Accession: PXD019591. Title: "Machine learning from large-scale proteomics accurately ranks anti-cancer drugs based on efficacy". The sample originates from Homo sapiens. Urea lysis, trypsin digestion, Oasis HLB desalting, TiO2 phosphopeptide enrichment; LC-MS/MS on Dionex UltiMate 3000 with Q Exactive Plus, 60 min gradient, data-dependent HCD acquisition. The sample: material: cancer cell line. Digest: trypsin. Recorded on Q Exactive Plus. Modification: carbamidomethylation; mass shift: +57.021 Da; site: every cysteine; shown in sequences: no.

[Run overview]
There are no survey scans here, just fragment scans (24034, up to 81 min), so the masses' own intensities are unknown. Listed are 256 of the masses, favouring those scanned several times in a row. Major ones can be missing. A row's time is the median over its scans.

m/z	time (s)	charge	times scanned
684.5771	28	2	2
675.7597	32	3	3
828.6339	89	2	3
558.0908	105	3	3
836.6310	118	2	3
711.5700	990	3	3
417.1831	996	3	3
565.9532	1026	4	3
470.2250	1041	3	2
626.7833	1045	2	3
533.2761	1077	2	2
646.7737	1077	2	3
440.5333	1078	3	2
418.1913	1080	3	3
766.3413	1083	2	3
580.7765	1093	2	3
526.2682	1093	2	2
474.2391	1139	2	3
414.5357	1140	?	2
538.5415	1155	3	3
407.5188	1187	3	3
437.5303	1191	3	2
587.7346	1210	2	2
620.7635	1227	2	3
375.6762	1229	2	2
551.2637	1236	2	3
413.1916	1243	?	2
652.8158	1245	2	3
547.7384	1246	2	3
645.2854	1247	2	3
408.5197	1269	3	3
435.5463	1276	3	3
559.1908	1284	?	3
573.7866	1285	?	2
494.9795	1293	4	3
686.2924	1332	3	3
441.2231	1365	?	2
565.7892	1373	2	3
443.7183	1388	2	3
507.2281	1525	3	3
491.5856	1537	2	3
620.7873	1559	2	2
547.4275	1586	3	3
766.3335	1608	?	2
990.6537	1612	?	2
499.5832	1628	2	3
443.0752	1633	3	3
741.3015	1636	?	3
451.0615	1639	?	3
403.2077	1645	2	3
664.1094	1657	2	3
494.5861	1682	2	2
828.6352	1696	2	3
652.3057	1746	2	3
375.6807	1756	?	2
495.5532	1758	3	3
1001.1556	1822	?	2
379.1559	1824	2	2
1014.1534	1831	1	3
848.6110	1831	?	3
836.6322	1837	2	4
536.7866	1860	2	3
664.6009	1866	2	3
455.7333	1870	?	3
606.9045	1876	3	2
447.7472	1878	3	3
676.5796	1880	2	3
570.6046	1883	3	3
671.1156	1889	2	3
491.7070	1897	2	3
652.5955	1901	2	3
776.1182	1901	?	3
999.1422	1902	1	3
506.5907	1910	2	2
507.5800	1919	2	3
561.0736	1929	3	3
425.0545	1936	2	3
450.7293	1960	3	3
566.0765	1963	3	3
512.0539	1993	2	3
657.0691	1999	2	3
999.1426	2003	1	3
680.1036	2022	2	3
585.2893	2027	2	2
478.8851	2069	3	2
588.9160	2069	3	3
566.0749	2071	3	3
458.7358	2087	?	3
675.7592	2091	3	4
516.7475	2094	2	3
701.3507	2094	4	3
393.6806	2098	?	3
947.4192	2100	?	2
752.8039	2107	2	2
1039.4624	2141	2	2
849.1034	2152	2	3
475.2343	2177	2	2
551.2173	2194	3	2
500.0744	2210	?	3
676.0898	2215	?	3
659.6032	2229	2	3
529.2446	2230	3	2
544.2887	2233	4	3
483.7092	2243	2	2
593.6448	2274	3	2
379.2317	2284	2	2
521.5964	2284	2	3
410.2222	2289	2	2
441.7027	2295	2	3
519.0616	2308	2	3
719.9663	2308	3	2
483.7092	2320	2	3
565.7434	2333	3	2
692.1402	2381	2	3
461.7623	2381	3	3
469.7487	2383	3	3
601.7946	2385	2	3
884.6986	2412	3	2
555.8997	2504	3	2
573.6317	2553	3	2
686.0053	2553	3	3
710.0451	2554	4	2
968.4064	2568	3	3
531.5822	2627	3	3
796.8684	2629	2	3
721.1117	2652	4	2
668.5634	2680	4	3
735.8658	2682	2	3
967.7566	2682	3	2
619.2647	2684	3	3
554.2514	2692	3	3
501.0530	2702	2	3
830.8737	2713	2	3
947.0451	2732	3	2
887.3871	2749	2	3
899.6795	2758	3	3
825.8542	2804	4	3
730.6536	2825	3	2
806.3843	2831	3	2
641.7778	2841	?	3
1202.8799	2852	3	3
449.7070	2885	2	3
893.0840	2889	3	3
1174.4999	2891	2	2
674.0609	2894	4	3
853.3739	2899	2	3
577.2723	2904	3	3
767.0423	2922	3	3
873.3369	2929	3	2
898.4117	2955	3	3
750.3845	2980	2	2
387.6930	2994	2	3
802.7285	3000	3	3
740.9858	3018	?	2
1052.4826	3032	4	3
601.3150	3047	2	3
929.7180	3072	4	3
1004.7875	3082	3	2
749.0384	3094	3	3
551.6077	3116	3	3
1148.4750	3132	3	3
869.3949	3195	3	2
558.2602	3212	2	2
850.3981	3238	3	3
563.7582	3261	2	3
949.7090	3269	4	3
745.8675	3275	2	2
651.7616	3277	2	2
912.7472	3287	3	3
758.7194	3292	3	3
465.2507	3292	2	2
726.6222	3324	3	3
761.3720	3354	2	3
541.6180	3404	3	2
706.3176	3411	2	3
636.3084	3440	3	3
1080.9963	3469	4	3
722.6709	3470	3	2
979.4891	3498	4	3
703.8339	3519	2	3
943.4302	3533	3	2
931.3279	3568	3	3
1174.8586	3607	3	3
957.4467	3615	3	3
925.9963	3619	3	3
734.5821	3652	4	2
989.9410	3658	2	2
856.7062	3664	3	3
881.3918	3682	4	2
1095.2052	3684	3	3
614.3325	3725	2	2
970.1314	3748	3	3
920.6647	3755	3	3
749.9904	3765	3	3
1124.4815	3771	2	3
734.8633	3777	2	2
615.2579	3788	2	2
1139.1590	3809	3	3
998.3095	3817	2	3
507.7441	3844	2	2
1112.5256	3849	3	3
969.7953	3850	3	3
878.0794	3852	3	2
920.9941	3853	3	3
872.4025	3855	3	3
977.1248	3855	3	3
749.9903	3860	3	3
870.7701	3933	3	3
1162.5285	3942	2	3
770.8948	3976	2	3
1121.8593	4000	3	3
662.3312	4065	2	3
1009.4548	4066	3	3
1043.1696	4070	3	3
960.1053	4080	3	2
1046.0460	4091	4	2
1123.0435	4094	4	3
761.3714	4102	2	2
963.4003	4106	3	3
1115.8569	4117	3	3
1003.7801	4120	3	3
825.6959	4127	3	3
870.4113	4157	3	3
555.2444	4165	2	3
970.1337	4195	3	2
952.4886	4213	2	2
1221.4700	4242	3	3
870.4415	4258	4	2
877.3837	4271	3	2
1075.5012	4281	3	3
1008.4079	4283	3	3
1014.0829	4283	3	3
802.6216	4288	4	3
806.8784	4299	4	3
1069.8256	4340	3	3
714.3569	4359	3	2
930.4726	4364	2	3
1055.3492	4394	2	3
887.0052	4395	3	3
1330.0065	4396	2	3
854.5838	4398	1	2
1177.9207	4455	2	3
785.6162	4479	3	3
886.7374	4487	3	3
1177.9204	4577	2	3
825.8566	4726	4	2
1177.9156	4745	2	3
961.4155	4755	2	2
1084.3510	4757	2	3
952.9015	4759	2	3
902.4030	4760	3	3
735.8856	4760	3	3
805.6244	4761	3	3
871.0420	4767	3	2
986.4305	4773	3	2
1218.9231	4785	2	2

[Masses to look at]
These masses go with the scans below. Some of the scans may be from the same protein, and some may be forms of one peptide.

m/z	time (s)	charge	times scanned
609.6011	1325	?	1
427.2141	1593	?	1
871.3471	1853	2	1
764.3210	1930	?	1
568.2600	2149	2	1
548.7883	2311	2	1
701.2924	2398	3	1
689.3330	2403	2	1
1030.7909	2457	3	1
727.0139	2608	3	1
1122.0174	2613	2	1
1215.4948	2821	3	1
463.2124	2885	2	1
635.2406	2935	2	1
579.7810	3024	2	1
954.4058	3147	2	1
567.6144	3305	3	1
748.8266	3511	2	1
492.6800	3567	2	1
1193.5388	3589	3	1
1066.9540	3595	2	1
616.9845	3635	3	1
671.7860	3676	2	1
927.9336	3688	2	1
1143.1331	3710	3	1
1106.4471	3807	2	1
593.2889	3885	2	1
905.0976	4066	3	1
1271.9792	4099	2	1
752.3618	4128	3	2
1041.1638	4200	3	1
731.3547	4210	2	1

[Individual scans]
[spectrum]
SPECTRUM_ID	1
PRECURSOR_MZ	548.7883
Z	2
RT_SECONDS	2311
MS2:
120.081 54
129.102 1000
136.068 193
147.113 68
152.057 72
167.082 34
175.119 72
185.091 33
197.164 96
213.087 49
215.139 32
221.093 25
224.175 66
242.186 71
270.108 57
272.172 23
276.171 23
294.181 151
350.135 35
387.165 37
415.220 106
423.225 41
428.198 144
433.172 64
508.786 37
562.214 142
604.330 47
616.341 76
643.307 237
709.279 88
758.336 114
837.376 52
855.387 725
Leading candidate: KLPDGYEFK
Conf.: 99%
Not ruled out: none close
Fragment annotation: 147.113 -> y1+ | 294.181 -> y2+ | 423.225 -> y3+ | 643.307 -> y5+ | 758.336 -> y6+ | 855.387 -> y7+ | 428.198 -> y7++ | 242.186 -> b2+ | 129.102 -> y1-H2O+ | 276.171 -> y2-H2O+ | 837.376 -> y7-H2O+ | 224.175 -> b2-H2O+ | 185.091 -> int PD-CO | 213.087 -> int PD | 221.093 -> int GY | 270.108 -> int PDG | 350.135 -> int GYE | 433.172 -> int PDGY | 562.214 -> int PDGYE | 709.279 -> int PDGYEF | 120.081 -> Imm-F

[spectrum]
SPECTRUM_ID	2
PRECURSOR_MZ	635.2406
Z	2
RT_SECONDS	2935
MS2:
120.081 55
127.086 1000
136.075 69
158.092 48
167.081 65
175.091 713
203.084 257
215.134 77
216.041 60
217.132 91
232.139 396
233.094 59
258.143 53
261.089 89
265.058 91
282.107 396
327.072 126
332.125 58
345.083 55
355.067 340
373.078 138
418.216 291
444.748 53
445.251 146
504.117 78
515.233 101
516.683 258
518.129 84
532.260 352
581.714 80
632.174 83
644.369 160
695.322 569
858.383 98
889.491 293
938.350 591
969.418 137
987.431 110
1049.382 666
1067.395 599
Leading candidate: AMEY[Phospho]YNWGR
Conf.: 98%
Not ruled out: none close
Fragment annotation: 232.139 -> y2+ | 418.216 -> y3+ | 532.260 -> y4+ | 695.322 -> y5+ | 938.350 -> y6+ | 1067.395 -> y7+ | 203.084 -> b2+ | 332.125 -> b3+ | 158.092 -> y1-NH3+ | 515.233 -> y4-NH3+ | 1049.382 -> y7-H2O+ | 175.091 -> a2+ | 233.094 -> int ME-CO | 261.089 -> int ME | 345.083 -> int EY[Phospho]-CO | 355.067 -> int EY[Phospho]-H2O | 373.078 -> int EY[Phospho] | 504.117 -> int MEY[Phospho] | 136.075 -> Imm-Y | 216.041 -> Imm-Y(ph)

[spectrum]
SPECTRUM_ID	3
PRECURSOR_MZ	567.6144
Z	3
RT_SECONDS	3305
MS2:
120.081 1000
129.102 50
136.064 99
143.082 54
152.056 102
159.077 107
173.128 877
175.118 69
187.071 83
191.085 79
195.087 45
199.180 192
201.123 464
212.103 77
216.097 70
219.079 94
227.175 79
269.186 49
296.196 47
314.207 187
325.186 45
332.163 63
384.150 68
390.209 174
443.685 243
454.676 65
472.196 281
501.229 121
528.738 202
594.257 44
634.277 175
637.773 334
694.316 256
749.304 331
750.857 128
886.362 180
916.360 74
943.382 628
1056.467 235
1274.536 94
Leading candidate: SLLLSMLGHDEDNTR
Conf.: 99%
Not ruled out: none close
Fragment annotation: 175.118 -> y1+ | 390.209 -> y3+ | 634.277 -> y5+ | 749.304 -> y6+ | 886.362 -> y7+ | 443.685 -> y7++ | 943.382 -> y8+ | 472.196 -> y8++ | 1056.467 -> y9+ | 528.738 -> y9++ | 594.257 -> y10++ | 1274.536 -> y11+ | 637.773 -> y11++ | 694.316 -> y12++ | 750.857 -> y13++ | 201.123 -> b2+ | 314.207 -> b3+ | 296.196 -> b3-H2O+ | 173.128 -> a2+ | 191.085 -> int SM-CO | 195.087 -> int GH | 199.180 -> int LL-CO | 216.097 -> int NT | 219.079 -> int SM | 227.175 -> int LL | 332.163 -> int LSM

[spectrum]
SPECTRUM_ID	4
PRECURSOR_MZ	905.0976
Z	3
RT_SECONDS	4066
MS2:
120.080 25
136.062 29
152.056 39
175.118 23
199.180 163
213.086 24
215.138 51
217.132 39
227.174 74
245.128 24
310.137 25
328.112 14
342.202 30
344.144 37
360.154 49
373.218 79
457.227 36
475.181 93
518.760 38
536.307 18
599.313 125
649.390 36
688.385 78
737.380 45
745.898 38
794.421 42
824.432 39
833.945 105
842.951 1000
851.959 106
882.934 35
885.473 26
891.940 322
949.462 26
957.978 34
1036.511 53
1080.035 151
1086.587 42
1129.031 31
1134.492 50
Leading candidate: ILDDPFDDPPDLLIPDRS[Phospho]PEPTR
Conf.: 99%
Not ruled out: none close
Fragment annotation: 175.118 -> y1+ | 373.218 -> y3+ | 599.313 -> y5+ | 1134.492 -> y9+ | 737.380 -> y12++ | 891.940 -> y15++ | 949.462 -> y16++ | 1129.031 -> y19++ | 227.174 -> b2+ | 342.202 -> b3+ | 457.227 -> b4+ | 824.432 -> y7-H3PO4+ | 1036.511 -> y9-H3PO4+ | 518.760 -> y9-H3PO4++ | 688.385 -> y12-H3PO4++ | 745.898 -> y13-H3PO4++ | 794.421 -> y14-H3PO4++ | 842.951 -> y15-H3PO4++ | 882.934 -> y15-H2O++ | 957.978 -> y17-H3PO4++ | 1080.035 -> y19-H3PO4++ | 199.180 -> a2+ | 213.086 -> int DP | 217.132 -> int PF-CO | 245.128 -> int PF | 310.137 -> int DPP | 328.112 -> int DDP | 344.144 -> int LDD | 360.154 -> int DPF | 475.181 -> int DDPF | 536.307 -> int PPDLL | 649.390 -> int PPDLLI | 120.080 -> Imm-F

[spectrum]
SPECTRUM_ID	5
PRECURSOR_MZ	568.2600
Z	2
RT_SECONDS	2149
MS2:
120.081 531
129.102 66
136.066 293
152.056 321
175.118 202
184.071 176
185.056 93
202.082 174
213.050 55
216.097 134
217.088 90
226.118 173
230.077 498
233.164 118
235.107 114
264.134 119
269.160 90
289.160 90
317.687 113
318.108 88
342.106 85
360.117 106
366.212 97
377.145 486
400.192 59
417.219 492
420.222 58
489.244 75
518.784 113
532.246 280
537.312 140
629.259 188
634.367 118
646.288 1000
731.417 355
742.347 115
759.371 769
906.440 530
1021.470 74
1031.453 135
Leading candidate: NDFLNDQNR
Conf.: 99%
Not ruled out: none close
Fragment annotation: 175.118 -> y1+ | 289.160 -> y2+ | 417.219 -> y3+ | 532.246 -> y4+ | 646.288 -> y5+ | 759.371 -> y6+ | 906.440 -> y7+ | 1021.470 -> y8+ | 230.077 -> b2+ | 377.145 -> b3+ | 400.192 -> y3-NH3+ | 629.259 -> y5-NH3+ | 742.347 -> y6-NH3+ | 213.050 -> b2-NH3+ | 360.117 -> b3-NH3+ | 202.082 -> a2+ | 120.081 -> Imm-F

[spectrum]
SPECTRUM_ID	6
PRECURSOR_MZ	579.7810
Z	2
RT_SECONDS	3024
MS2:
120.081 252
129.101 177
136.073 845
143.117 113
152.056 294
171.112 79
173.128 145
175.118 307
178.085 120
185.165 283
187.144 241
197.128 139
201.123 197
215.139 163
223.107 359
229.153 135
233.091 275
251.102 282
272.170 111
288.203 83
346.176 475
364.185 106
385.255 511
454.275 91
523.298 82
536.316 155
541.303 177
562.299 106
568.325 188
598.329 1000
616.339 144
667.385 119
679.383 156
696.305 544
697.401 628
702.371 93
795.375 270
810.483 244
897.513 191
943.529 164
Leading candidate: YSLVGSS[Phospho]PLR
Conf.: 95%
Not ruled out: none close
Fragment annotation: 175.118 -> y1+ | 288.203 -> y2+ | 385.255 -> y3+ | 696.305 -> y6+ | 795.375 -> y7+ | 251.102 -> b2+ | 364.185 -> b3+ | 454.275 -> y4-H3PO4+ | 541.303 -> y5-H3PO4+ | 598.329 -> y6-H3PO4+ | 697.401 -> y7-H3PO4+ | 810.483 -> y8-H3PO4+ | 897.513 -> y9-H3PO4+ | 233.091 -> b2-H2O+ | 346.176 -> b3-H2O+ | 223.107 -> a2+ | 173.128 -> int SL-CO | 201.123 -> int SL | 136.073 -> Imm-Y

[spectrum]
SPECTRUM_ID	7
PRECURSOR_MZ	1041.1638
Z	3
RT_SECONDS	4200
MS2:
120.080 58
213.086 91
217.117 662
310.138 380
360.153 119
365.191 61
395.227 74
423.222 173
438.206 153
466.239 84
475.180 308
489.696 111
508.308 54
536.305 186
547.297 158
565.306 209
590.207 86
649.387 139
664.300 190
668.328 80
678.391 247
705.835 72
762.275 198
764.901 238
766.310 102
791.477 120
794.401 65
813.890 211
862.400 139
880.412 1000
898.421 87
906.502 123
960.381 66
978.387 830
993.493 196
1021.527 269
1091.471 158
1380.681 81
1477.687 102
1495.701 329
Leading candidate: INHTVILDDPFDDPPDLLIPDRS[Phospho]PEPT
Conf.: 99%
Not ruled out: none close
Fragment annotation: 217.117 -> y2+ | 766.310 -> y6+ | 978.387 -> y8+ | 489.696 -> y8++ | 1091.471 -> y9+ | 813.890 -> y14++ | 365.191 -> b3+ | 466.239 -> b4+ | 565.306 -> b5+ | 678.391 -> b6+ | 791.477 -> b7+ | 906.502 -> b8+ | 1021.527 -> b9+ | 1380.681 -> b12+ | 1495.701 -> b13+ | 668.328 -> y6-H3PO4+ | 880.412 -> y8-H3PO4+ | 960.381 -> y8-H2O+ | 993.493 -> y9-H3PO4+ | 764.901 -> y14-H3PO4++ | 862.400 -> y15-H2O++ | 547.297 -> b5-H2O+ | 1477.687 -> b13-H2O+ | 213.086 -> int DP | 310.138 -> int DPP | 360.153 -> int DPF | 423.222 -> int PPDL | 475.180 -> int DDPF | 536.305 -> int PPDLL | 649.387 -> int PPDLLI | 762.275 -> int PDRS[Phospho]PE | 120.080 -> Imm-F

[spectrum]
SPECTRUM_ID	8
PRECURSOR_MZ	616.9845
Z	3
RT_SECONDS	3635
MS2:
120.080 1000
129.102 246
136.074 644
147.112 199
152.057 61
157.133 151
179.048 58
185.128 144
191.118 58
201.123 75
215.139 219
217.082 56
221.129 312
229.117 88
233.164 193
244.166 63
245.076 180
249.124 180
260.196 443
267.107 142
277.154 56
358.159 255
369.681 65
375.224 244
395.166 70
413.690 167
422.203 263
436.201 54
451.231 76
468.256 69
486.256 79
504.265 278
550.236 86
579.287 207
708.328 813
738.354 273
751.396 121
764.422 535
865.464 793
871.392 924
Leading candidate: ALEHQEYITFLEDLK
Conf.: 99%
Not ruled out: none close
Fragment annotation: 147.112 -> y1+ | 260.196 -> y2+ | 375.224 -> y3+ | 504.265 -> y4+ | 764.422 -> y6+ | 865.464 -> y7+ | 185.128 -> b2+ | 451.231 -> b4+ | 579.287 -> b5+ | 708.328 -> b6+ | 871.392 -> b7+ | 436.201 -> b7++ | 129.102 -> y1-H2O+ | 486.256 -> y4-H2O+ | 157.133 -> a2+ | 201.123 -> int DL-CO | 215.139 -> int IT | 217.082 -> int ED-CO | 221.129 -> int TF-CO | 229.117 -> int DL | 245.076 -> int ED | 249.124 -> int TF | 267.107 -> int EH | 277.154 -> int YI | 358.159 -> int LED | 395.166 -> int EHQ | 120.080 -> Imm-F | 136.074 -> Imm-Y

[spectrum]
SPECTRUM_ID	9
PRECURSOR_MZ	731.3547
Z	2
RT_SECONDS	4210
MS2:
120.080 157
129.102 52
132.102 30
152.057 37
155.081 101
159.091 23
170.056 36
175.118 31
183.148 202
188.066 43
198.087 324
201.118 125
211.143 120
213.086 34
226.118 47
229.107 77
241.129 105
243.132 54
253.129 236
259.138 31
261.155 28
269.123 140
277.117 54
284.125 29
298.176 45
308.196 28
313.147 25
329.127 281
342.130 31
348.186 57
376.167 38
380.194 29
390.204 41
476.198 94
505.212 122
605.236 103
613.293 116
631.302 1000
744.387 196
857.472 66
Leading candidate: [Carbamyl]-GPMFELLPGESNK
Conf.: 85%
Not ruled out: none close
Fragment annotation: 261.155 -> y2+ | 348.186 -> y3+ | 631.302 -> y6+ | 744.387 -> y7+ | 857.472 -> y8+ | 198.087 -> b2+ | 329.127 -> b3+ | 476.198 -> b4+ | 605.236 -> b5+ | 129.102 -> y1-H2O+ | 613.293 -> y6-H2O+ | 155.081 -> int PG | 183.148 -> int LP-CO | 211.143 -> int LP | 243.132 -> int EL | 277.117 -> int FE | 284.125 -> int PGE | 376.167 -> int PMF | 390.204 -> int FEL | 505.212 -> int PMFE | 120.080 -> Imm-F

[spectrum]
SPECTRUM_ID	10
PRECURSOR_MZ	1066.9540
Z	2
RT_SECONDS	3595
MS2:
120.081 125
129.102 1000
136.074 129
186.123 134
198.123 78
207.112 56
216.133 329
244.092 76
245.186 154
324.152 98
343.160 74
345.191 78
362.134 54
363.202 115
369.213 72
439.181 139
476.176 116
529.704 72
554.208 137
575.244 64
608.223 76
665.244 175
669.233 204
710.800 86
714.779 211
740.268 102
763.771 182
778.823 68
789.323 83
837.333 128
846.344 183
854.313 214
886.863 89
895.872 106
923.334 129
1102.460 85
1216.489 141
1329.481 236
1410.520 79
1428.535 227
Leading candidate: FSKPPEDDDANS[Phospho]YENVLI
Conf.: 90%
Not ruled out: none close
Fragment annotation: 245.186 -> y2+ | 363.202 -> b3+ | 1102.460 -> b10+ | 1216.489 -> b11+ | 345.191 -> b3-H2O+ | 789.323 -> b14-H3PO4++ | 846.344 -> b15-H3PO4++ | 895.872 -> b16-H3PO4++ | 207.112 -> a2+ | 324.152 -> int PPE | 343.160 -> int ENV | 439.181 -> int PPED | 554.208 -> int PPEDD | 669.233 -> int PPEDDD | 120.081 -> Imm-F | 136.074 -> Imm-Y

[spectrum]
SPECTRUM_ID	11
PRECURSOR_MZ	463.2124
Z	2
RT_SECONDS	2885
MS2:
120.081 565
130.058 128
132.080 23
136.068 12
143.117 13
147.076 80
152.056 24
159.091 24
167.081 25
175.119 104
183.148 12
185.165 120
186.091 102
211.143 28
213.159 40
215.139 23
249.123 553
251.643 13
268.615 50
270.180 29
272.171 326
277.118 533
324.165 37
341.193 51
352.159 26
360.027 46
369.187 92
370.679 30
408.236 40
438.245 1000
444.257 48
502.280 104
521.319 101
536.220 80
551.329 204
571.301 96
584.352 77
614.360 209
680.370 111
Leading candidate: EFLS[Phospho]PPR
Conf.: 90%
Not ruled out: none close
Fragment annotation: 175.119 -> y1+ | 272.171 -> y2+ | 536.220 -> y4+ | 268.615 -> y4++ | 277.118 -> b2+ | 438.245 -> y4-H3PO4+ | 551.329 -> y5-H3PO4+ | 249.123 -> a2+ | 120.081 -> Imm-F

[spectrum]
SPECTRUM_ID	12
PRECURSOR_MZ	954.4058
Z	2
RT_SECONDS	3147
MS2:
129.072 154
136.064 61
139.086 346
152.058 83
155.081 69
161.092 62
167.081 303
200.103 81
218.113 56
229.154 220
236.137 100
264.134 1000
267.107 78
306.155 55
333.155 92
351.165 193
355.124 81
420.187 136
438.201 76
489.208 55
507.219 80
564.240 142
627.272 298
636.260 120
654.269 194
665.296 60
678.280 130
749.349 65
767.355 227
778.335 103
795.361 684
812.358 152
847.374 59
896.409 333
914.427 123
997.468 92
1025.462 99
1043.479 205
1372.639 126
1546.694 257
Leading candidate: S[Phospho]PPSSSEIFTPAHEENV
Conf.: 98%
Not ruled out: none close
Fragment annotation: 627.272 -> y5+ | 795.361 -> y7+ | 896.409 -> y8+ | 1043.479 -> y9+ | 1372.639 -> y12+ | 1546.694 -> y14+ | 778.335 -> y7-NH3+ | 1025.462 -> y9-H2O+ | 167.081 -> b2-H3PO4+ | 264.134 -> b3-H3PO4+ | 351.165 -> b4-H3PO4+ | 438.201 -> b5-H3PO4+ | 654.269 -> b7-H3PO4+ | 767.355 -> b8-H3PO4+ | 914.427 -> b9-H3PO4+ | 267.107 -> int HE | 306.155 -> int PAH | 564.240 -> int PAHEE | 678.280 -> int PAHEEN

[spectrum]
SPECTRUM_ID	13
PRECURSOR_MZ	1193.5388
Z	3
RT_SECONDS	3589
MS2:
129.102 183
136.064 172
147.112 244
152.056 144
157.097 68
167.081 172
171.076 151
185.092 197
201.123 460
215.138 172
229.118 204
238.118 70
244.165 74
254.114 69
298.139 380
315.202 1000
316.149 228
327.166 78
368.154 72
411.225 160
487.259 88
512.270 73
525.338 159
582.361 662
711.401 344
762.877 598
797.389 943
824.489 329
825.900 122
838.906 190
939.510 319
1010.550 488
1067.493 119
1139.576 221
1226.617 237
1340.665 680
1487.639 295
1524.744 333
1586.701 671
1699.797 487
Leading candidate: DLSLTTQDTEHDMVISTS[Phospho]PSGGSEADIEGPLPAK
Conf.: 85%
Not ruled out: DLSLTTQDTEHDMVIS[Phospho]TSPSGGSEADIEGPLPAK (10%)
The peaks do not settle the modification site.
Fragment annotation (top candidate): 147.112 -> y1+ | 315.202 -> y3+ | 525.338 -> y5+ | 582.361 -> y6+ | 711.401 -> y7+ | 824.489 -> y8+ | 939.510 -> y9+ | 1010.550 -> y10+ | 1139.576 -> y11+ | 1226.617 -> y12+ | 1340.665 -> y14+ | 1524.744 -> y16+ | 762.877 -> y16++ | 229.118 -> b2+ | 316.149 -> b3+ | 1487.639 -> b13+ | 1586.701 -> b14+ | 1699.797 -> b15+ | 129.102 -> y1-H2O+ | 797.389 -> y17-H3PO4++ | 298.139 -> b3-H2O+ | 411.225 -> b4-H2O+ | 512.270 -> b5-H2O+ | 201.123 -> a2+ | 157.097 -> int PS-CO | 167.081 -> int PS-H2O | 185.092 -> int PS | 215.138 -> int LT | 368.154 -> int TEH

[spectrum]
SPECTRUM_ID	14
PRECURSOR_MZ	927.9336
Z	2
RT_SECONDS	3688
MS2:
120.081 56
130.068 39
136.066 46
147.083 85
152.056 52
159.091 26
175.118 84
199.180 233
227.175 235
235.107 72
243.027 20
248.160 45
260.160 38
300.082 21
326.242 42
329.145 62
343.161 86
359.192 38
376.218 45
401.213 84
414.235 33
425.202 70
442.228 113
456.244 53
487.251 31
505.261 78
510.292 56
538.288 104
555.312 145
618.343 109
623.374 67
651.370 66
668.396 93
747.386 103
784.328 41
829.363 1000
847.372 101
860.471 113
Leading candidate: LLLDS[Phospho]DEELELEQTK
Conf.: 99%
Not ruled out: none close
Fragment annotation: 248.160 -> y2+ | 376.218 -> y3+ | 505.261 -> y4+ | 618.343 -> y5+ | 747.386 -> y6+ | 860.471 -> y7+ | 227.175 -> b2+ | 359.192 -> y3-NH3+ | 487.251 -> y4-H2O+ | 199.180 -> a2+

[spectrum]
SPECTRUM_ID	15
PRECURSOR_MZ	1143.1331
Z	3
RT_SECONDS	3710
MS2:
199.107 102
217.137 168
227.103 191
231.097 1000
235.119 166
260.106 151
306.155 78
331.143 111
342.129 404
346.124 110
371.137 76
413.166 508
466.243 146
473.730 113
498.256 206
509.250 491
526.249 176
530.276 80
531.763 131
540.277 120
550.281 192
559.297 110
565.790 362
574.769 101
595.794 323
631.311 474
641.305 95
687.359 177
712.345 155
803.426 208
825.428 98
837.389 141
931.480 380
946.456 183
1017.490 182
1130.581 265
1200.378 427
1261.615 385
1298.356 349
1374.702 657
Leading candidate: MLPHAPGVQMQAIPEDAIPEES[Phospho]GDEDEDDPD
Conf.: 90%
Not ruled out: none close
Fragment annotation: 231.097 -> y2+ | 346.124 -> y3+ | 550.281 -> b5+ | 803.426 -> b8+ | 931.480 -> b9+ | 466.243 -> b9++ | 531.763 -> b10++ | 595.794 -> b11++ | 1261.615 -> b12+ | 631.311 -> b12++ | 1374.702 -> b13+ | 217.137 -> a2+ | 199.107 -> int PE-CO | 227.103 -> int PE | 235.119 -> int PH | 260.106 -> int QM | 306.155 -> int PHA | 331.143 -> int MQA | 342.129 -> int PED | 413.166 -> int PEDA | 526.249 -> int PEDAI | 559.297 -> int PHAPGV | 641.305 -> int PGVQMQ

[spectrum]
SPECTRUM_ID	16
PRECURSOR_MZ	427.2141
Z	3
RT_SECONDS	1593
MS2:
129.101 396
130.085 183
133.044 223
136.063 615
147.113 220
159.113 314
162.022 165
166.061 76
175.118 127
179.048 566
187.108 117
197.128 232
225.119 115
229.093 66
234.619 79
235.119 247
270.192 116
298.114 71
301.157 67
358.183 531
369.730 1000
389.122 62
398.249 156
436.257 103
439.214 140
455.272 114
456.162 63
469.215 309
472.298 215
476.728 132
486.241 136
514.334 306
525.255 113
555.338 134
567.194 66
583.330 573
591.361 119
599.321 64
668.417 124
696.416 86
Leading candidate: RLQGQLQGGS[Phospho]R
Conf.: 99%
Not ruled out: none close
Fragment annotation: 175.118 -> y1+ | 456.162 -> y4+ | 270.192 -> b2+ | 398.249 -> b3+ | 455.272 -> b4+ | 583.330 -> b5+ | 696.416 -> b6+ | 358.183 -> y4-H3PO4+ | 486.241 -> y5-H3PO4+ | 567.194 -> y5-NH3+ | 599.321 -> y6-H3PO4+ | 555.338 -> a5+ | 668.417 -> a6+

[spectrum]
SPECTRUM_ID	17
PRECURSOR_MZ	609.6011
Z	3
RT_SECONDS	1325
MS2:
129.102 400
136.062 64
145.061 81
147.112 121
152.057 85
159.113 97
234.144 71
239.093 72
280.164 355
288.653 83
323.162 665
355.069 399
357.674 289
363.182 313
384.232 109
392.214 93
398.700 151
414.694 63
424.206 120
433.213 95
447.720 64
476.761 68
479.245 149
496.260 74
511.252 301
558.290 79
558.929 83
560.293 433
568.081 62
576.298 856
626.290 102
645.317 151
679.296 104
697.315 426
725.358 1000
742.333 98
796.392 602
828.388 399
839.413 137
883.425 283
Leading candidate: VQRPEDASGGSS[Phospho]PSGTSK
Conf.: 90%
Not ruled out: VQRPEDASGGS[Phospho]SPSGTSK (10%)
The peaks do not settle the modification site.
Fragment annotation (top candidate): 147.112 -> y1+ | 234.144 -> y2+ | 392.214 -> y4+ | 479.245 -> y5+ | 576.298 -> y6+ | 288.653 -> y6++ | 384.232 -> b3+ | 725.358 -> b6+ | 363.182 -> b6++ | 796.392 -> b7+ | 398.700 -> b7++ | 883.425 -> b8+ | 129.102 -> y1-H2O+ | 558.290 -> y6-H2O+ | 645.317 -> y7-H3PO4+ | 323.162 -> y7-H3PO4++ | 433.213 -> b8-H2O++ | 145.061 -> int SG

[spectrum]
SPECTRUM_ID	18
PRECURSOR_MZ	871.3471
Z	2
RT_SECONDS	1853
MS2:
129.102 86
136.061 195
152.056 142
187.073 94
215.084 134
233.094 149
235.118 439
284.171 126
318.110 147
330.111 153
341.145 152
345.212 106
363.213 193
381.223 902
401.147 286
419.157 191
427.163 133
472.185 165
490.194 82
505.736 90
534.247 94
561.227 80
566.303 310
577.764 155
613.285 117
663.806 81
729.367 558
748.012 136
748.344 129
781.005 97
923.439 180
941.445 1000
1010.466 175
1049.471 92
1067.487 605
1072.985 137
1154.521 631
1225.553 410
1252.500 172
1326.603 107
Leading candidate: ADMTASGS[Phospho]PDYGQPHK
Conf.: 99%
Not ruled out: none close
Fragment annotation: 284.171 -> y2+ | 381.223 -> y3+ | 566.303 -> y5+ | 729.367 -> y6+ | 941.445 -> y8+ | 1252.500 -> y11+ | 187.073 -> b2+ | 318.110 -> b3+ | 419.157 -> b4+ | 490.194 -> b5+ | 129.102 -> y1-H2O+ | 363.213 -> y3-H2O+ | 923.439 -> y8-H2O+ | 1010.466 -> y9-H3PO4+ | 505.736 -> y9-H3PO4++ | 1067.487 -> y10-H3PO4+ | 534.247 -> y10-H3PO4++ | 1154.521 -> y11-H3PO4+ | 577.764 -> y11-H3PO4++ | 1225.553 -> y12-H3PO4+ | 613.285 -> y12-H3PO4++ | 1326.603 -> y13-H3PO4+ | 663.806 -> y13-H3PO4++ | 401.147 -> b4-H2O+ | 472.185 -> b5-H2O+ | 215.084 -> int MT-H2O | 233.094 -> int MT | 235.118 -> int PH | 561.227 -> int PDYGQ

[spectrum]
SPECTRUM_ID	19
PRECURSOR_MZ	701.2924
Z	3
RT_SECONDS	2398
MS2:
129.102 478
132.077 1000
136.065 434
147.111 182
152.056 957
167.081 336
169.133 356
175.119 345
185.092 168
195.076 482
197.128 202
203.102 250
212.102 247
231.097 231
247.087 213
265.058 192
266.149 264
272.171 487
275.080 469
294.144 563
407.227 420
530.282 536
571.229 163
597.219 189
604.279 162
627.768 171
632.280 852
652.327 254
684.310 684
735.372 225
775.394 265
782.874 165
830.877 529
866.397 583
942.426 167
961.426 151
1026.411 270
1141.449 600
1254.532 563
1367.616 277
Leading candidate: NCPS[Phospho]PVLIDCPHPNCNK
Conf.: 99%
Not ruled out: none close
Fragment annotation: 147.111 -> y1+ | 632.280 -> y5+ | 866.397 -> y7+ | 1026.411 -> y8+ | 1141.449 -> y9+ | 571.229 -> y9++ | 1254.532 -> y10+ | 627.768 -> y10++ | 1367.616 -> y11+ | 684.310 -> y11++ | 275.080 -> b2+ | 961.426 -> b8+ | 129.102 -> y1-H2O+ | 247.087 -> a2+

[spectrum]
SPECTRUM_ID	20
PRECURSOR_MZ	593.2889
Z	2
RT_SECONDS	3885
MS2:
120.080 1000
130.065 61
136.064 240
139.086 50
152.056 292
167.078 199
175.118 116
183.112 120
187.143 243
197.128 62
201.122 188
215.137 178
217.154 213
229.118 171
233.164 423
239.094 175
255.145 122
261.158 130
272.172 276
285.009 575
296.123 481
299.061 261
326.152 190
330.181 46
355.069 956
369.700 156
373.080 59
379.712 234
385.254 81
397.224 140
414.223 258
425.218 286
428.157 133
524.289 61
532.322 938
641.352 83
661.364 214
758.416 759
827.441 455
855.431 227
Leading candidate: FLS[Phospho]PEFIPR
Conf.: 99%
Not ruled out: none close
Fragment annotation: 175.118 -> y1+ | 272.172 -> y2+ | 385.254 -> y3+ | 532.322 -> y4+ | 661.364 -> y5+ | 758.416 -> y6+ | 379.712 -> y6++ | 261.158 -> b2+ | 428.157 -> b3+ | 255.145 -> y2-NH3+ | 827.441 -> y7-H3PO4+ | 414.223 -> y7-H3PO4++ | 330.181 -> b3-H3PO4+ | 233.164 -> a2+ | 120.080 -> Imm-F

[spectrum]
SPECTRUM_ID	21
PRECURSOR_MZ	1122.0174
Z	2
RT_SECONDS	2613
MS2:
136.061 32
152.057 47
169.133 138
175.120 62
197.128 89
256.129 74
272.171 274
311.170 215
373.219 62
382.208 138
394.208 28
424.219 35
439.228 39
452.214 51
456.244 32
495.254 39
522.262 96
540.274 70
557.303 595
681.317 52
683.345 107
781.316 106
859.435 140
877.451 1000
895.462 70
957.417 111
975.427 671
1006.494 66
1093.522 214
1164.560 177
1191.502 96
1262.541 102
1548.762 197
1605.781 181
Leading candidate: SAPVNAGPSSLASEPPGS[Phospho]PSTPR
Conf.: 98%
Not ruled out: none close
Fragment annotation: 175.120 -> y1+ | 272.171 -> y2+ | 373.219 -> y3+ | 557.303 -> y5+ | 781.316 -> y7+ | 975.427 -> y9+ | 1191.502 -> y11+ | 1262.541 -> y12+ | 256.129 -> b3+ | 540.274 -> b6+ | 683.345 -> y7-H3PO4+ | 877.451 -> y9-H3PO4+ | 957.417 -> y9-H2O+ | 1006.494 -> y10-H3PO4+ | 1093.522 -> y11-H3PO4+ | 1164.560 -> y12-H3PO4+ | 1548.762 -> y16-H3PO4+ | 1605.781 -> y17-H3PO4+ | 452.214 -> b5-NH3+ | 522.262 -> b6-H2O+ | 169.133 -> int PV-CO | 197.128 -> int PV | 311.170 -> int PVN | 382.208 -> int APVN | 439.228 -> int PVNAG | 456.244 -> int PSSLA

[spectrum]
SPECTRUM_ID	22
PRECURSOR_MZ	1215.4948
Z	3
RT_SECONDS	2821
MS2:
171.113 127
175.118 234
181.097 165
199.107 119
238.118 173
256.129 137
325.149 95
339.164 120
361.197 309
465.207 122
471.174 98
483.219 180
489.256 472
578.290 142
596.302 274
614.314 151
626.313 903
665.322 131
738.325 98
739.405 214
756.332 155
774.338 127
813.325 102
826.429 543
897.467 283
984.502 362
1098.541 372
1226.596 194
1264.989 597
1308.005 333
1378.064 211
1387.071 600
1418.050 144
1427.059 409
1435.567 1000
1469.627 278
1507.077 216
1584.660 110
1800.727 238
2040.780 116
Leading candidate: TGPTSGLCPSASPEEDEES[Phospho]EDYQNSASIHQWR
Conf.: 45%
Not ruled out: TGPTSGLCPSASPEEDEESEDY[Phospho]QNSASIHQWR (40%)
The peaks do not settle the modification site.
Fragment annotation (top candidate): 175.118 -> y1+ | 361.197 -> y2+ | 489.256 -> y3+ | 626.313 -> y4+ | 739.405 -> y5+ | 826.429 -> y6+ | 897.467 -> y7+ | 984.502 -> y8+ | 1098.541 -> y9+ | 1226.596 -> y10+ | 1800.727 -> y14+ | 1264.989 -> y20++ | 256.129 -> b3+ | 614.314 -> b7+ | 774.338 -> b8+ | 1387.071 -> y24-H3PO4++ | 1427.059 -> y24-H2O++ | 1507.077 -> y25-H2O++ | 238.118 -> b3-H2O+ | 339.164 -> b4-H2O+ | 483.219 -> b6-H2O+ | 596.302 -> b7-H2O+ | 756.332 -> b8-H2O+ | 171.113 -> int GL | 181.097 -> int PT-H2O | 199.107 -> int PT | 471.174 -> int PEED

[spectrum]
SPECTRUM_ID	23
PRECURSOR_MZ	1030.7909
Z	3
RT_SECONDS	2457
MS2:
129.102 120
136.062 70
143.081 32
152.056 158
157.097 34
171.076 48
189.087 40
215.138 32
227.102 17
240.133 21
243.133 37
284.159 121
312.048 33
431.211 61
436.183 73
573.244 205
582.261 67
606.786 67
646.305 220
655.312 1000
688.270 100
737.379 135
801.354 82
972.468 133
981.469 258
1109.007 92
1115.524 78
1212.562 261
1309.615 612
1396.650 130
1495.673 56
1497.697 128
Leading candidate: STLESEKPGS[Phospho]PEAAETSPPSNIIDHCEK
Conf.: 80%
Not ruled out: STLES[Phospho]EKPGSPEAAETSPPSNIIDHCEK (10%)
The peaks do not settle the modification site.
Fragment annotation (top candidate): 436.183 -> y3+ | 573.244 -> y4+ | 688.270 -> y5+ | 801.354 -> y6+ | 1212.562 -> y10+ | 606.786 -> y10++ | 1309.615 -> y11+ | 655.312 -> y11++ | 1396.650 -> y12+ | 1497.697 -> y13+ | 189.087 -> b2+ | 431.211 -> b4+ | 129.102 -> y1-H2O+ | 646.305 -> y11-H2O++ | 171.076 -> b2-H2O+ | 284.159 -> b3-H2O+ | 143.081 -> int AA | 215.138 -> int TL | 227.102 -> int PE | 243.133 -> int LE

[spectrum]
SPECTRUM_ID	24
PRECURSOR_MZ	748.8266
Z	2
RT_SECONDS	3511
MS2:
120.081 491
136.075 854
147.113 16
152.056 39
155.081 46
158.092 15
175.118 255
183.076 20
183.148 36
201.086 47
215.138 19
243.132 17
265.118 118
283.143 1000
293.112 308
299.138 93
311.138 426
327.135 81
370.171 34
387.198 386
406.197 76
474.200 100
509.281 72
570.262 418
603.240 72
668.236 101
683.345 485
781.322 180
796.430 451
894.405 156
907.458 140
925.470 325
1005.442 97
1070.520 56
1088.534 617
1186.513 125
Leading candidate: FYYEILNS[Phospho]PDR
Conf.: 99%
Not ruled out: none close
Fragment annotation: 175.118 -> y1+ | 387.198 -> y3+ | 668.236 -> y5+ | 781.322 -> y6+ | 894.405 -> y7+ | 1186.513 -> y9+ | 311.138 -> b2+ | 474.200 -> b3+ | 603.240 -> b4+ | 158.092 -> y1-NH3+ | 370.171 -> y3-NH3+ | 570.262 -> y5-H3PO4+ | 683.345 -> y6-H3PO4+ | 796.430 -> y7-H3PO4+ | 925.470 -> y8-H3PO4+ | 1005.442 -> y8-H2O+ | 1088.534 -> y9-H3PO4+ | 283.143 -> a2+ | 215.138 -> int EI-CO | 243.132 -> int EI | 265.118 -> int YE-CO | 293.112 -> int YE | 299.138 -> int YY-CO | 327.135 -> int YY | 406.197 -> int YEI | 120.081 -> Imm-F | 136.075 -> Imm-Y

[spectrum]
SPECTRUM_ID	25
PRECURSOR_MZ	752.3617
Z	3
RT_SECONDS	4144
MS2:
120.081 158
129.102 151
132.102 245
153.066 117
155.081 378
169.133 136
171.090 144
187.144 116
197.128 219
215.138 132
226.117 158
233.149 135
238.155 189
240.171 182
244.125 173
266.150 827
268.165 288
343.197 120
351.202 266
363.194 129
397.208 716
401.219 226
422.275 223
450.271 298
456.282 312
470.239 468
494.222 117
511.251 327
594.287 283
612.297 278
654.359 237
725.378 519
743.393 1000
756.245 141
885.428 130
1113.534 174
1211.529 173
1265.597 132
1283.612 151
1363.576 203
Leading candidate: DKVLTDSGS[Phospho]LDSTIPGIENTI
Conf.: 40%
Not ruled out: DKVLTDS[Phospho]GSLDSTIPGIENTI (30%); DKVLT[Phospho]DSGSLDSTIPGIENTI (15%)
The peaks do not settle the modification site.
Fragment annotation (top candidate): 132.102 -> y1+ | 233.149 -> y2+ | 743.393 -> y7+ | 343.197 -> b3+ | 456.282 -> b4+ | 1211.529 -> b11+ | 215.138 -> y2-H2O+ | 725.378 -> y7-H2O+ | 226.117 -> b2-H2O+ | 885.428 -> b9-H3PO4+ | 1113.534 -> b11-H3PO4+ | 268.165 -> int IPG | 397.208 -> int PGIE | 511.251 -> int PGIEN | 612.297 -> int PGIENT

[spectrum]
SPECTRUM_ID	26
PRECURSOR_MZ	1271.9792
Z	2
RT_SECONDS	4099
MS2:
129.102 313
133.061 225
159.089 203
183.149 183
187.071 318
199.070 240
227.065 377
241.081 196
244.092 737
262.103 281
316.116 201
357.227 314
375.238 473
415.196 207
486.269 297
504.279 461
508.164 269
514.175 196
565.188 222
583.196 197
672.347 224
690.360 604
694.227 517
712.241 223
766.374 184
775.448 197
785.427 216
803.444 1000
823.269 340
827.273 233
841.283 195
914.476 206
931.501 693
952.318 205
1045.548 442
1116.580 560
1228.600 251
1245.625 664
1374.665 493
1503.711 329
Leading candidate: KFVEWLQNAEEES[Phospho]ES[Phospho]EGEEN
Conf.: 99%
Not ruled out: none close
Fragment annotation: 133.061 -> y1+ | 262.103 -> y2+ | 375.238 -> b3+ | 504.279 -> b4+ | 690.360 -> b5+ | 803.444 -> b6+ | 931.501 -> b7+ | 1045.548 -> b8+ | 1116.580 -> b9+ | 1245.625 -> b10+ | 1374.665 -> b11+ | 1503.711 -> b12+ | 244.092 -> y2-H2O+ | 357.227 -> b3-H2O+ | 486.269 -> b4-H2O+ | 672.347 -> b5-H2O+ | 785.427 -> b6-H2O+ | 914.476 -> b7-NH3+ | 1228.600 -> b10-NH3+ | 775.448 -> a6+ | 187.071 -> int EG | 316.116 -> int EGE | 415.196 -> int VEW

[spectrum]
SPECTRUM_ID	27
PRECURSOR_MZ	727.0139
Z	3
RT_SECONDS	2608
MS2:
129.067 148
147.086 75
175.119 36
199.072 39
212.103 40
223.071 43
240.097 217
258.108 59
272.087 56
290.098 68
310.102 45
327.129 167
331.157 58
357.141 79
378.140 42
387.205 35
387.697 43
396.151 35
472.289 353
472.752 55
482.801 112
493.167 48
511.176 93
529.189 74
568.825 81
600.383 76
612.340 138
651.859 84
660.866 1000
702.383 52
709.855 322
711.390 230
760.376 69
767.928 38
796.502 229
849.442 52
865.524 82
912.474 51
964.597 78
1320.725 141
Leading candidate: EQSSDLTPSGDVS[Phospho]PVKPLSR
Conf.: 99%
Not ruled out: none close
Fragment annotation: 175.119 -> y1+ | 472.289 -> y4+ | 600.383 -> y5+ | 796.502 -> y7+ | 709.855 -> y13++ | 760.376 -> y14++ | 258.108 -> b2+ | 865.524 -> y8-H3PO4+ | 964.597 -> y9-H3PO4+ | 482.801 -> y9-H3PO4++ | 568.825 -> y11-H3PO4++ | 612.340 -> y12-H3PO4++ | 1320.725 -> y13-H3PO4+ | 660.866 -> y13-H3PO4++ | 711.390 -> y14-H3PO4++ | 767.928 -> y15-H3PO4++ | 912.474 -> y18-H3PO4++ | 240.097 -> b2-H2O+ | 327.129 -> b3-H2O+ | 529.189 -> b5-H2O+ | 272.087 -> int SSD-H2O | 290.098 -> int SSD | 357.141 -> int PSGD

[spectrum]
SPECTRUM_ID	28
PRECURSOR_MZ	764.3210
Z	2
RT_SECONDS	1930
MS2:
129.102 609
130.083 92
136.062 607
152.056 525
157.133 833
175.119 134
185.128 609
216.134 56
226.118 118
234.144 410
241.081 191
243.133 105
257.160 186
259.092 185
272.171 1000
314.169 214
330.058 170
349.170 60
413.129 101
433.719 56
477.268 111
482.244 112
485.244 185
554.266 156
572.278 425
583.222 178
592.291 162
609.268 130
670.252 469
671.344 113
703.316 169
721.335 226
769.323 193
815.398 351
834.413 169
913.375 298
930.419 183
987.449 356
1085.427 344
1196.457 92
Leading candidate: ALEEGDGSVSGSS[Phospho]PR
Conf.: 95%
Not ruled out: none close
Fragment annotation: 175.119 -> y1+ | 272.171 -> y2+ | 583.222 -> y5+ | 670.252 -> y6+ | 769.323 -> y7+ | 913.375 -> y9+ | 1085.427 -> y11+ | 185.128 -> b2+ | 314.169 -> b3+ | 485.244 -> y5-H3PO4+ | 572.278 -> y6-H3PO4+ | 671.344 -> y7-H3PO4+ | 815.398 -> y9-H3PO4+ | 930.419 -> y10-H3PO4+ | 987.449 -> y11-H3PO4+ | 1196.457 -> y12-H2O+ | 157.133 -> a2+ | 241.081 -> int EE-H2O | 243.133 -> int LE | 259.092 -> int EE

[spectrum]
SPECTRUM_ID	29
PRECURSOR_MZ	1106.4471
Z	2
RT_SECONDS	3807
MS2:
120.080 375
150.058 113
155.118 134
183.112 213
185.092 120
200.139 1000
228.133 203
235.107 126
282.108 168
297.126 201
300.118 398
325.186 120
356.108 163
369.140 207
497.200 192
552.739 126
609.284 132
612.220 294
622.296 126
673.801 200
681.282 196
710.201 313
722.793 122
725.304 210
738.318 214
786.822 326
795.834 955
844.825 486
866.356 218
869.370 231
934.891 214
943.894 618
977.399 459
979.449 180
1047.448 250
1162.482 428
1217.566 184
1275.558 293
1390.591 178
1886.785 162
Leading candidate: NLPSDS[Phospho]QDLGQHGLEEDFM
Conf.: 55%
Not ruled out: NLPS[Phospho]DSQDLGQHGLEEDFM (30%)
The peaks do not settle the modification site.
Fragment annotation (top candidate): 150.058 -> y1+ | 297.126 -> y2+ | 977.399 -> y8+ | 1162.482 -> y10+ | 1275.558 -> y11+ | 1390.591 -> y12+ | 228.133 -> b2+ | 325.186 -> b3+ | 1886.785 -> y17-H3PO4+ | 943.894 -> y17-H3PO4++ | 200.139 -> a2+ | 282.108 -> int PSD-H2O | 300.118 -> int PSD | 710.201 -> int PSDS[Phospho]QD | 120.080 -> Imm-F

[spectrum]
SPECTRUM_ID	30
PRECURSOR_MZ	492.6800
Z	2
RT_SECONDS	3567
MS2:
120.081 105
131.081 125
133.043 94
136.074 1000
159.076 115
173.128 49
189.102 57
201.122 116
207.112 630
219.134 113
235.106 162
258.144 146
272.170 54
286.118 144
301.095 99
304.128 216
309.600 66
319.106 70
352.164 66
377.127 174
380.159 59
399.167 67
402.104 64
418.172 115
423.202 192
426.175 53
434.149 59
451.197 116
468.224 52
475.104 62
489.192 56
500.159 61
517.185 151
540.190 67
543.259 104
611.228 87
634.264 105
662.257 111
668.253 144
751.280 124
Leading candidate: AYS[Phospho]FCGTV
Conf.: 99%
Not ruled out: none close
Fragment annotation: 219.134 -> y2+ | 235.106 -> b2+ | 402.104 -> b3+ | 201.122 -> y2-H2O+ | 258.144 -> y3-H2O+ | 418.172 -> y4-H2O+ | 304.128 -> b3-H3PO4+ | 451.197 -> b4-H3PO4+ | 611.228 -> b5-H3PO4+ | 668.253 -> b6-H3PO4+ | 207.112 -> a2+ | 131.081 -> int GT-CO | 159.076 -> int GT | 301.095 -> int CGT-H2O | 319.106 -> int CGT | 475.104 -> int S[Phospho]FC | 120.081 -> Imm-F | 133.043 -> Imm-C(cam) | 136.074 -> Imm-Y

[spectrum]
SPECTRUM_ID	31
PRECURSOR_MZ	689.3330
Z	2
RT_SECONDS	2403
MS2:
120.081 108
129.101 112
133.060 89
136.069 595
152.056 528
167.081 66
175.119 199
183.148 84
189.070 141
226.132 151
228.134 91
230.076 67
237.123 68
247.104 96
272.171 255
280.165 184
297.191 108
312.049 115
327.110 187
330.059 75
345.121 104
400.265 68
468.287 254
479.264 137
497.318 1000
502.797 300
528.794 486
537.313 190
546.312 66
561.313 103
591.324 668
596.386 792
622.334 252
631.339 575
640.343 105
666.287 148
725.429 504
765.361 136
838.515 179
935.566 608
Leading candidate: MGSS[Phospho]PLEVPKPR
Conf.: 98%
Not ruled out: none close
Fragment annotation: 175.119 -> y1+ | 272.171 -> y2+ | 400.265 -> y3+ | 497.318 -> y4+ | 596.386 -> y5+ | 725.429 -> y6+ | 838.515 -> y7+ | 935.566 -> y8+ | 468.287 -> y8++ | 189.070 -> b2+ | 502.797 -> y9-H3PO4++ | 546.312 -> y10-H3PO4++ | 345.121 -> b4-H3PO4+ | 640.343 -> p-H3PO4++

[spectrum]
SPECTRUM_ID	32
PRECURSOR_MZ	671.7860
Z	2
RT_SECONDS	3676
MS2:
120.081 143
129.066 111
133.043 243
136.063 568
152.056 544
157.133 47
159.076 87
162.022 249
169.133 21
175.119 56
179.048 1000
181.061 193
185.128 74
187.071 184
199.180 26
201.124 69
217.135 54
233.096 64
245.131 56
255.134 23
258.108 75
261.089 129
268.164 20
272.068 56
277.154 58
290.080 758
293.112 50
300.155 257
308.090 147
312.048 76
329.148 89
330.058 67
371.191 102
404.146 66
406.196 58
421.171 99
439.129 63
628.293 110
Leading candidate: DALAQEYLMEC
Conf.: 99%
Not ruled out: none close
Fragment annotation: 179.048 -> y1+ | 308.090 -> y2+ | 439.129 -> y3+ | 187.071 -> b2+ | 300.155 -> b3+ | 371.191 -> b4+ | 628.293 -> b6+ | 290.080 -> y2-H2O+ | 159.076 -> a2+ | 157.133 -> int AL-CO | 185.128 -> int AL | 217.135 -> int LM-CO | 233.096 -> int ME-CO | 245.131 -> int LM | 258.108 -> int QE | 261.089 -> int ME | 277.154 -> int YL | 293.112 -> int EY | 329.148 -> int AQE | 406.196 -> int EYL | 421.171 -> int QEY | 133.043 -> Imm-C(cam)

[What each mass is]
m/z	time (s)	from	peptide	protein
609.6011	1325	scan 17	VQRPEDASGGSS[Phospho]PSGTSK (site uncertain)	EVL
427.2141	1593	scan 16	RLQGQLQGGS[Phospho]R	COG5
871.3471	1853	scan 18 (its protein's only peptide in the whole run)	ADMTASGS[Phospho]PDYGQPHK	FLI1 (rests on one peptide)
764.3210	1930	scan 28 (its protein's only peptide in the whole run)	ALEEGDGSVSGSS[Phospho]PR	FNBP4 (rests on one peptide)
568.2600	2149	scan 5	NDFLNDQNR	HMGCS1
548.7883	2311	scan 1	KLPDGYEFK	LGALS1
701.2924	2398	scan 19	NCPS[Phospho]PVLIDCPHPNCNK	ZNF609
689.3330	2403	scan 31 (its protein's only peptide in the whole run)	MGSS[Phospho]PLEVPKPR	MTMR14 (rests on one peptide)
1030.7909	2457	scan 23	STLESEKPGS[Phospho]PEAAETSPPSNIIDHCEK (site uncertain)	RSF1
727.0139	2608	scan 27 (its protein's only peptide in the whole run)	EQSSDLTPSGDVS[Phospho]PVKPLSR	DGCR8 (rests on one peptide)
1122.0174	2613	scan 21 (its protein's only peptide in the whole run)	SAPVNAGPSSLASEPPGS[Phospho]PSTPR	TONSL (rests on one peptide)
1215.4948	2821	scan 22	TGPTSGLCPSASPEEDEES[Phospho]EDYQNSASIHQWR (site uncertain)	LAT2
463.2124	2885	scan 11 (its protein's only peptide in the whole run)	EFLS[Phospho]PPR	TMPO (rests on one peptide)
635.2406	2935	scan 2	AMEY[Phospho]YNWGR	LAT2
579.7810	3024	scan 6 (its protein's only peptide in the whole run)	YSLVGSS[Phospho]PLR	HIPK1 (rests on one peptide)
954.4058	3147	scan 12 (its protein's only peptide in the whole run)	S[Phospho]PPSSSEIFTPAHEENV	MCRIP1 (rests on one peptide)
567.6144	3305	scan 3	SLLLSMLGHDEDNTR	GCN1
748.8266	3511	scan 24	FYYEILNS[Phospho]PDR	YWHAE
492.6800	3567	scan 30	AYS[Phospho]FCGTV	RPS6KA1 (or a close relative)
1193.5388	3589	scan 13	DLSLTTQDTEHDMVISTS[Phospho]PSGGSEADIEGPLPAK (site uncertain)	SON
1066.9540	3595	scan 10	FSKPPEDDDANS[Phospho]YENVLI	LAT2
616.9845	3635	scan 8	ALEHQEYITFLEDLK	C1QBP
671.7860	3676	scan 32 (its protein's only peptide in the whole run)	DALAQEYLMEC	VPS35 (rests on one peptide)
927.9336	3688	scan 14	LLLDS[Phospho]DEELELEQTK	SLX4
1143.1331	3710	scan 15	MLPHAPGVQMQAIPEDAIPEES[Phospho]GDEDEDDPD	HDAC1
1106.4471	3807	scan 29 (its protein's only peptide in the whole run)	NLPSDS[Phospho]QDLGQHGLEEDFM (site uncertain)	SRGN (rests on one peptide)
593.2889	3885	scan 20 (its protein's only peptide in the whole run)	FLS[Phospho]PEFIPR	MRPL19 (rests on one peptide)
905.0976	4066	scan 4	ILDDPFDDPPDLLIPDRS[Phospho]PEPTR	PPIL4
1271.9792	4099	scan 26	KFVEWLQNAEEES[Phospho]ES[Phospho]EGEEN	BZW2
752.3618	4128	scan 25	DKVLTDSGS[Phospho]LDSTIPGIENTI (site uncertain)	MTDH
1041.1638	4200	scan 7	INHTVILDDPFDDPPDLLIPDRS[Phospho]PEPT	PPIL4
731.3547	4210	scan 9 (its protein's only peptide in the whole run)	[Carbamyl]-GPMFELLPGESNK	SRGN (rests on one peptide)

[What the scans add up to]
- Scans 2, 10 and 22: 3 peptides of Linker for activation of T-cells family member 2 (LAT2, Q9GZY6). These scans cover residues 115-141 and 172-203 of its 243 residues.
- Scans 4 and 7: 2 peptides of Peptidyl-prolyl cis-trans isomerase-like 4 (PPIL4, Q8WUA2). These scans cover residues 156-183 of its 492 residues.
- Scans 9 and 29: 2 peptides of Serglycin (SRGN, P10124). These scans cover residues 54-66 and 139-157 of its 158 residues.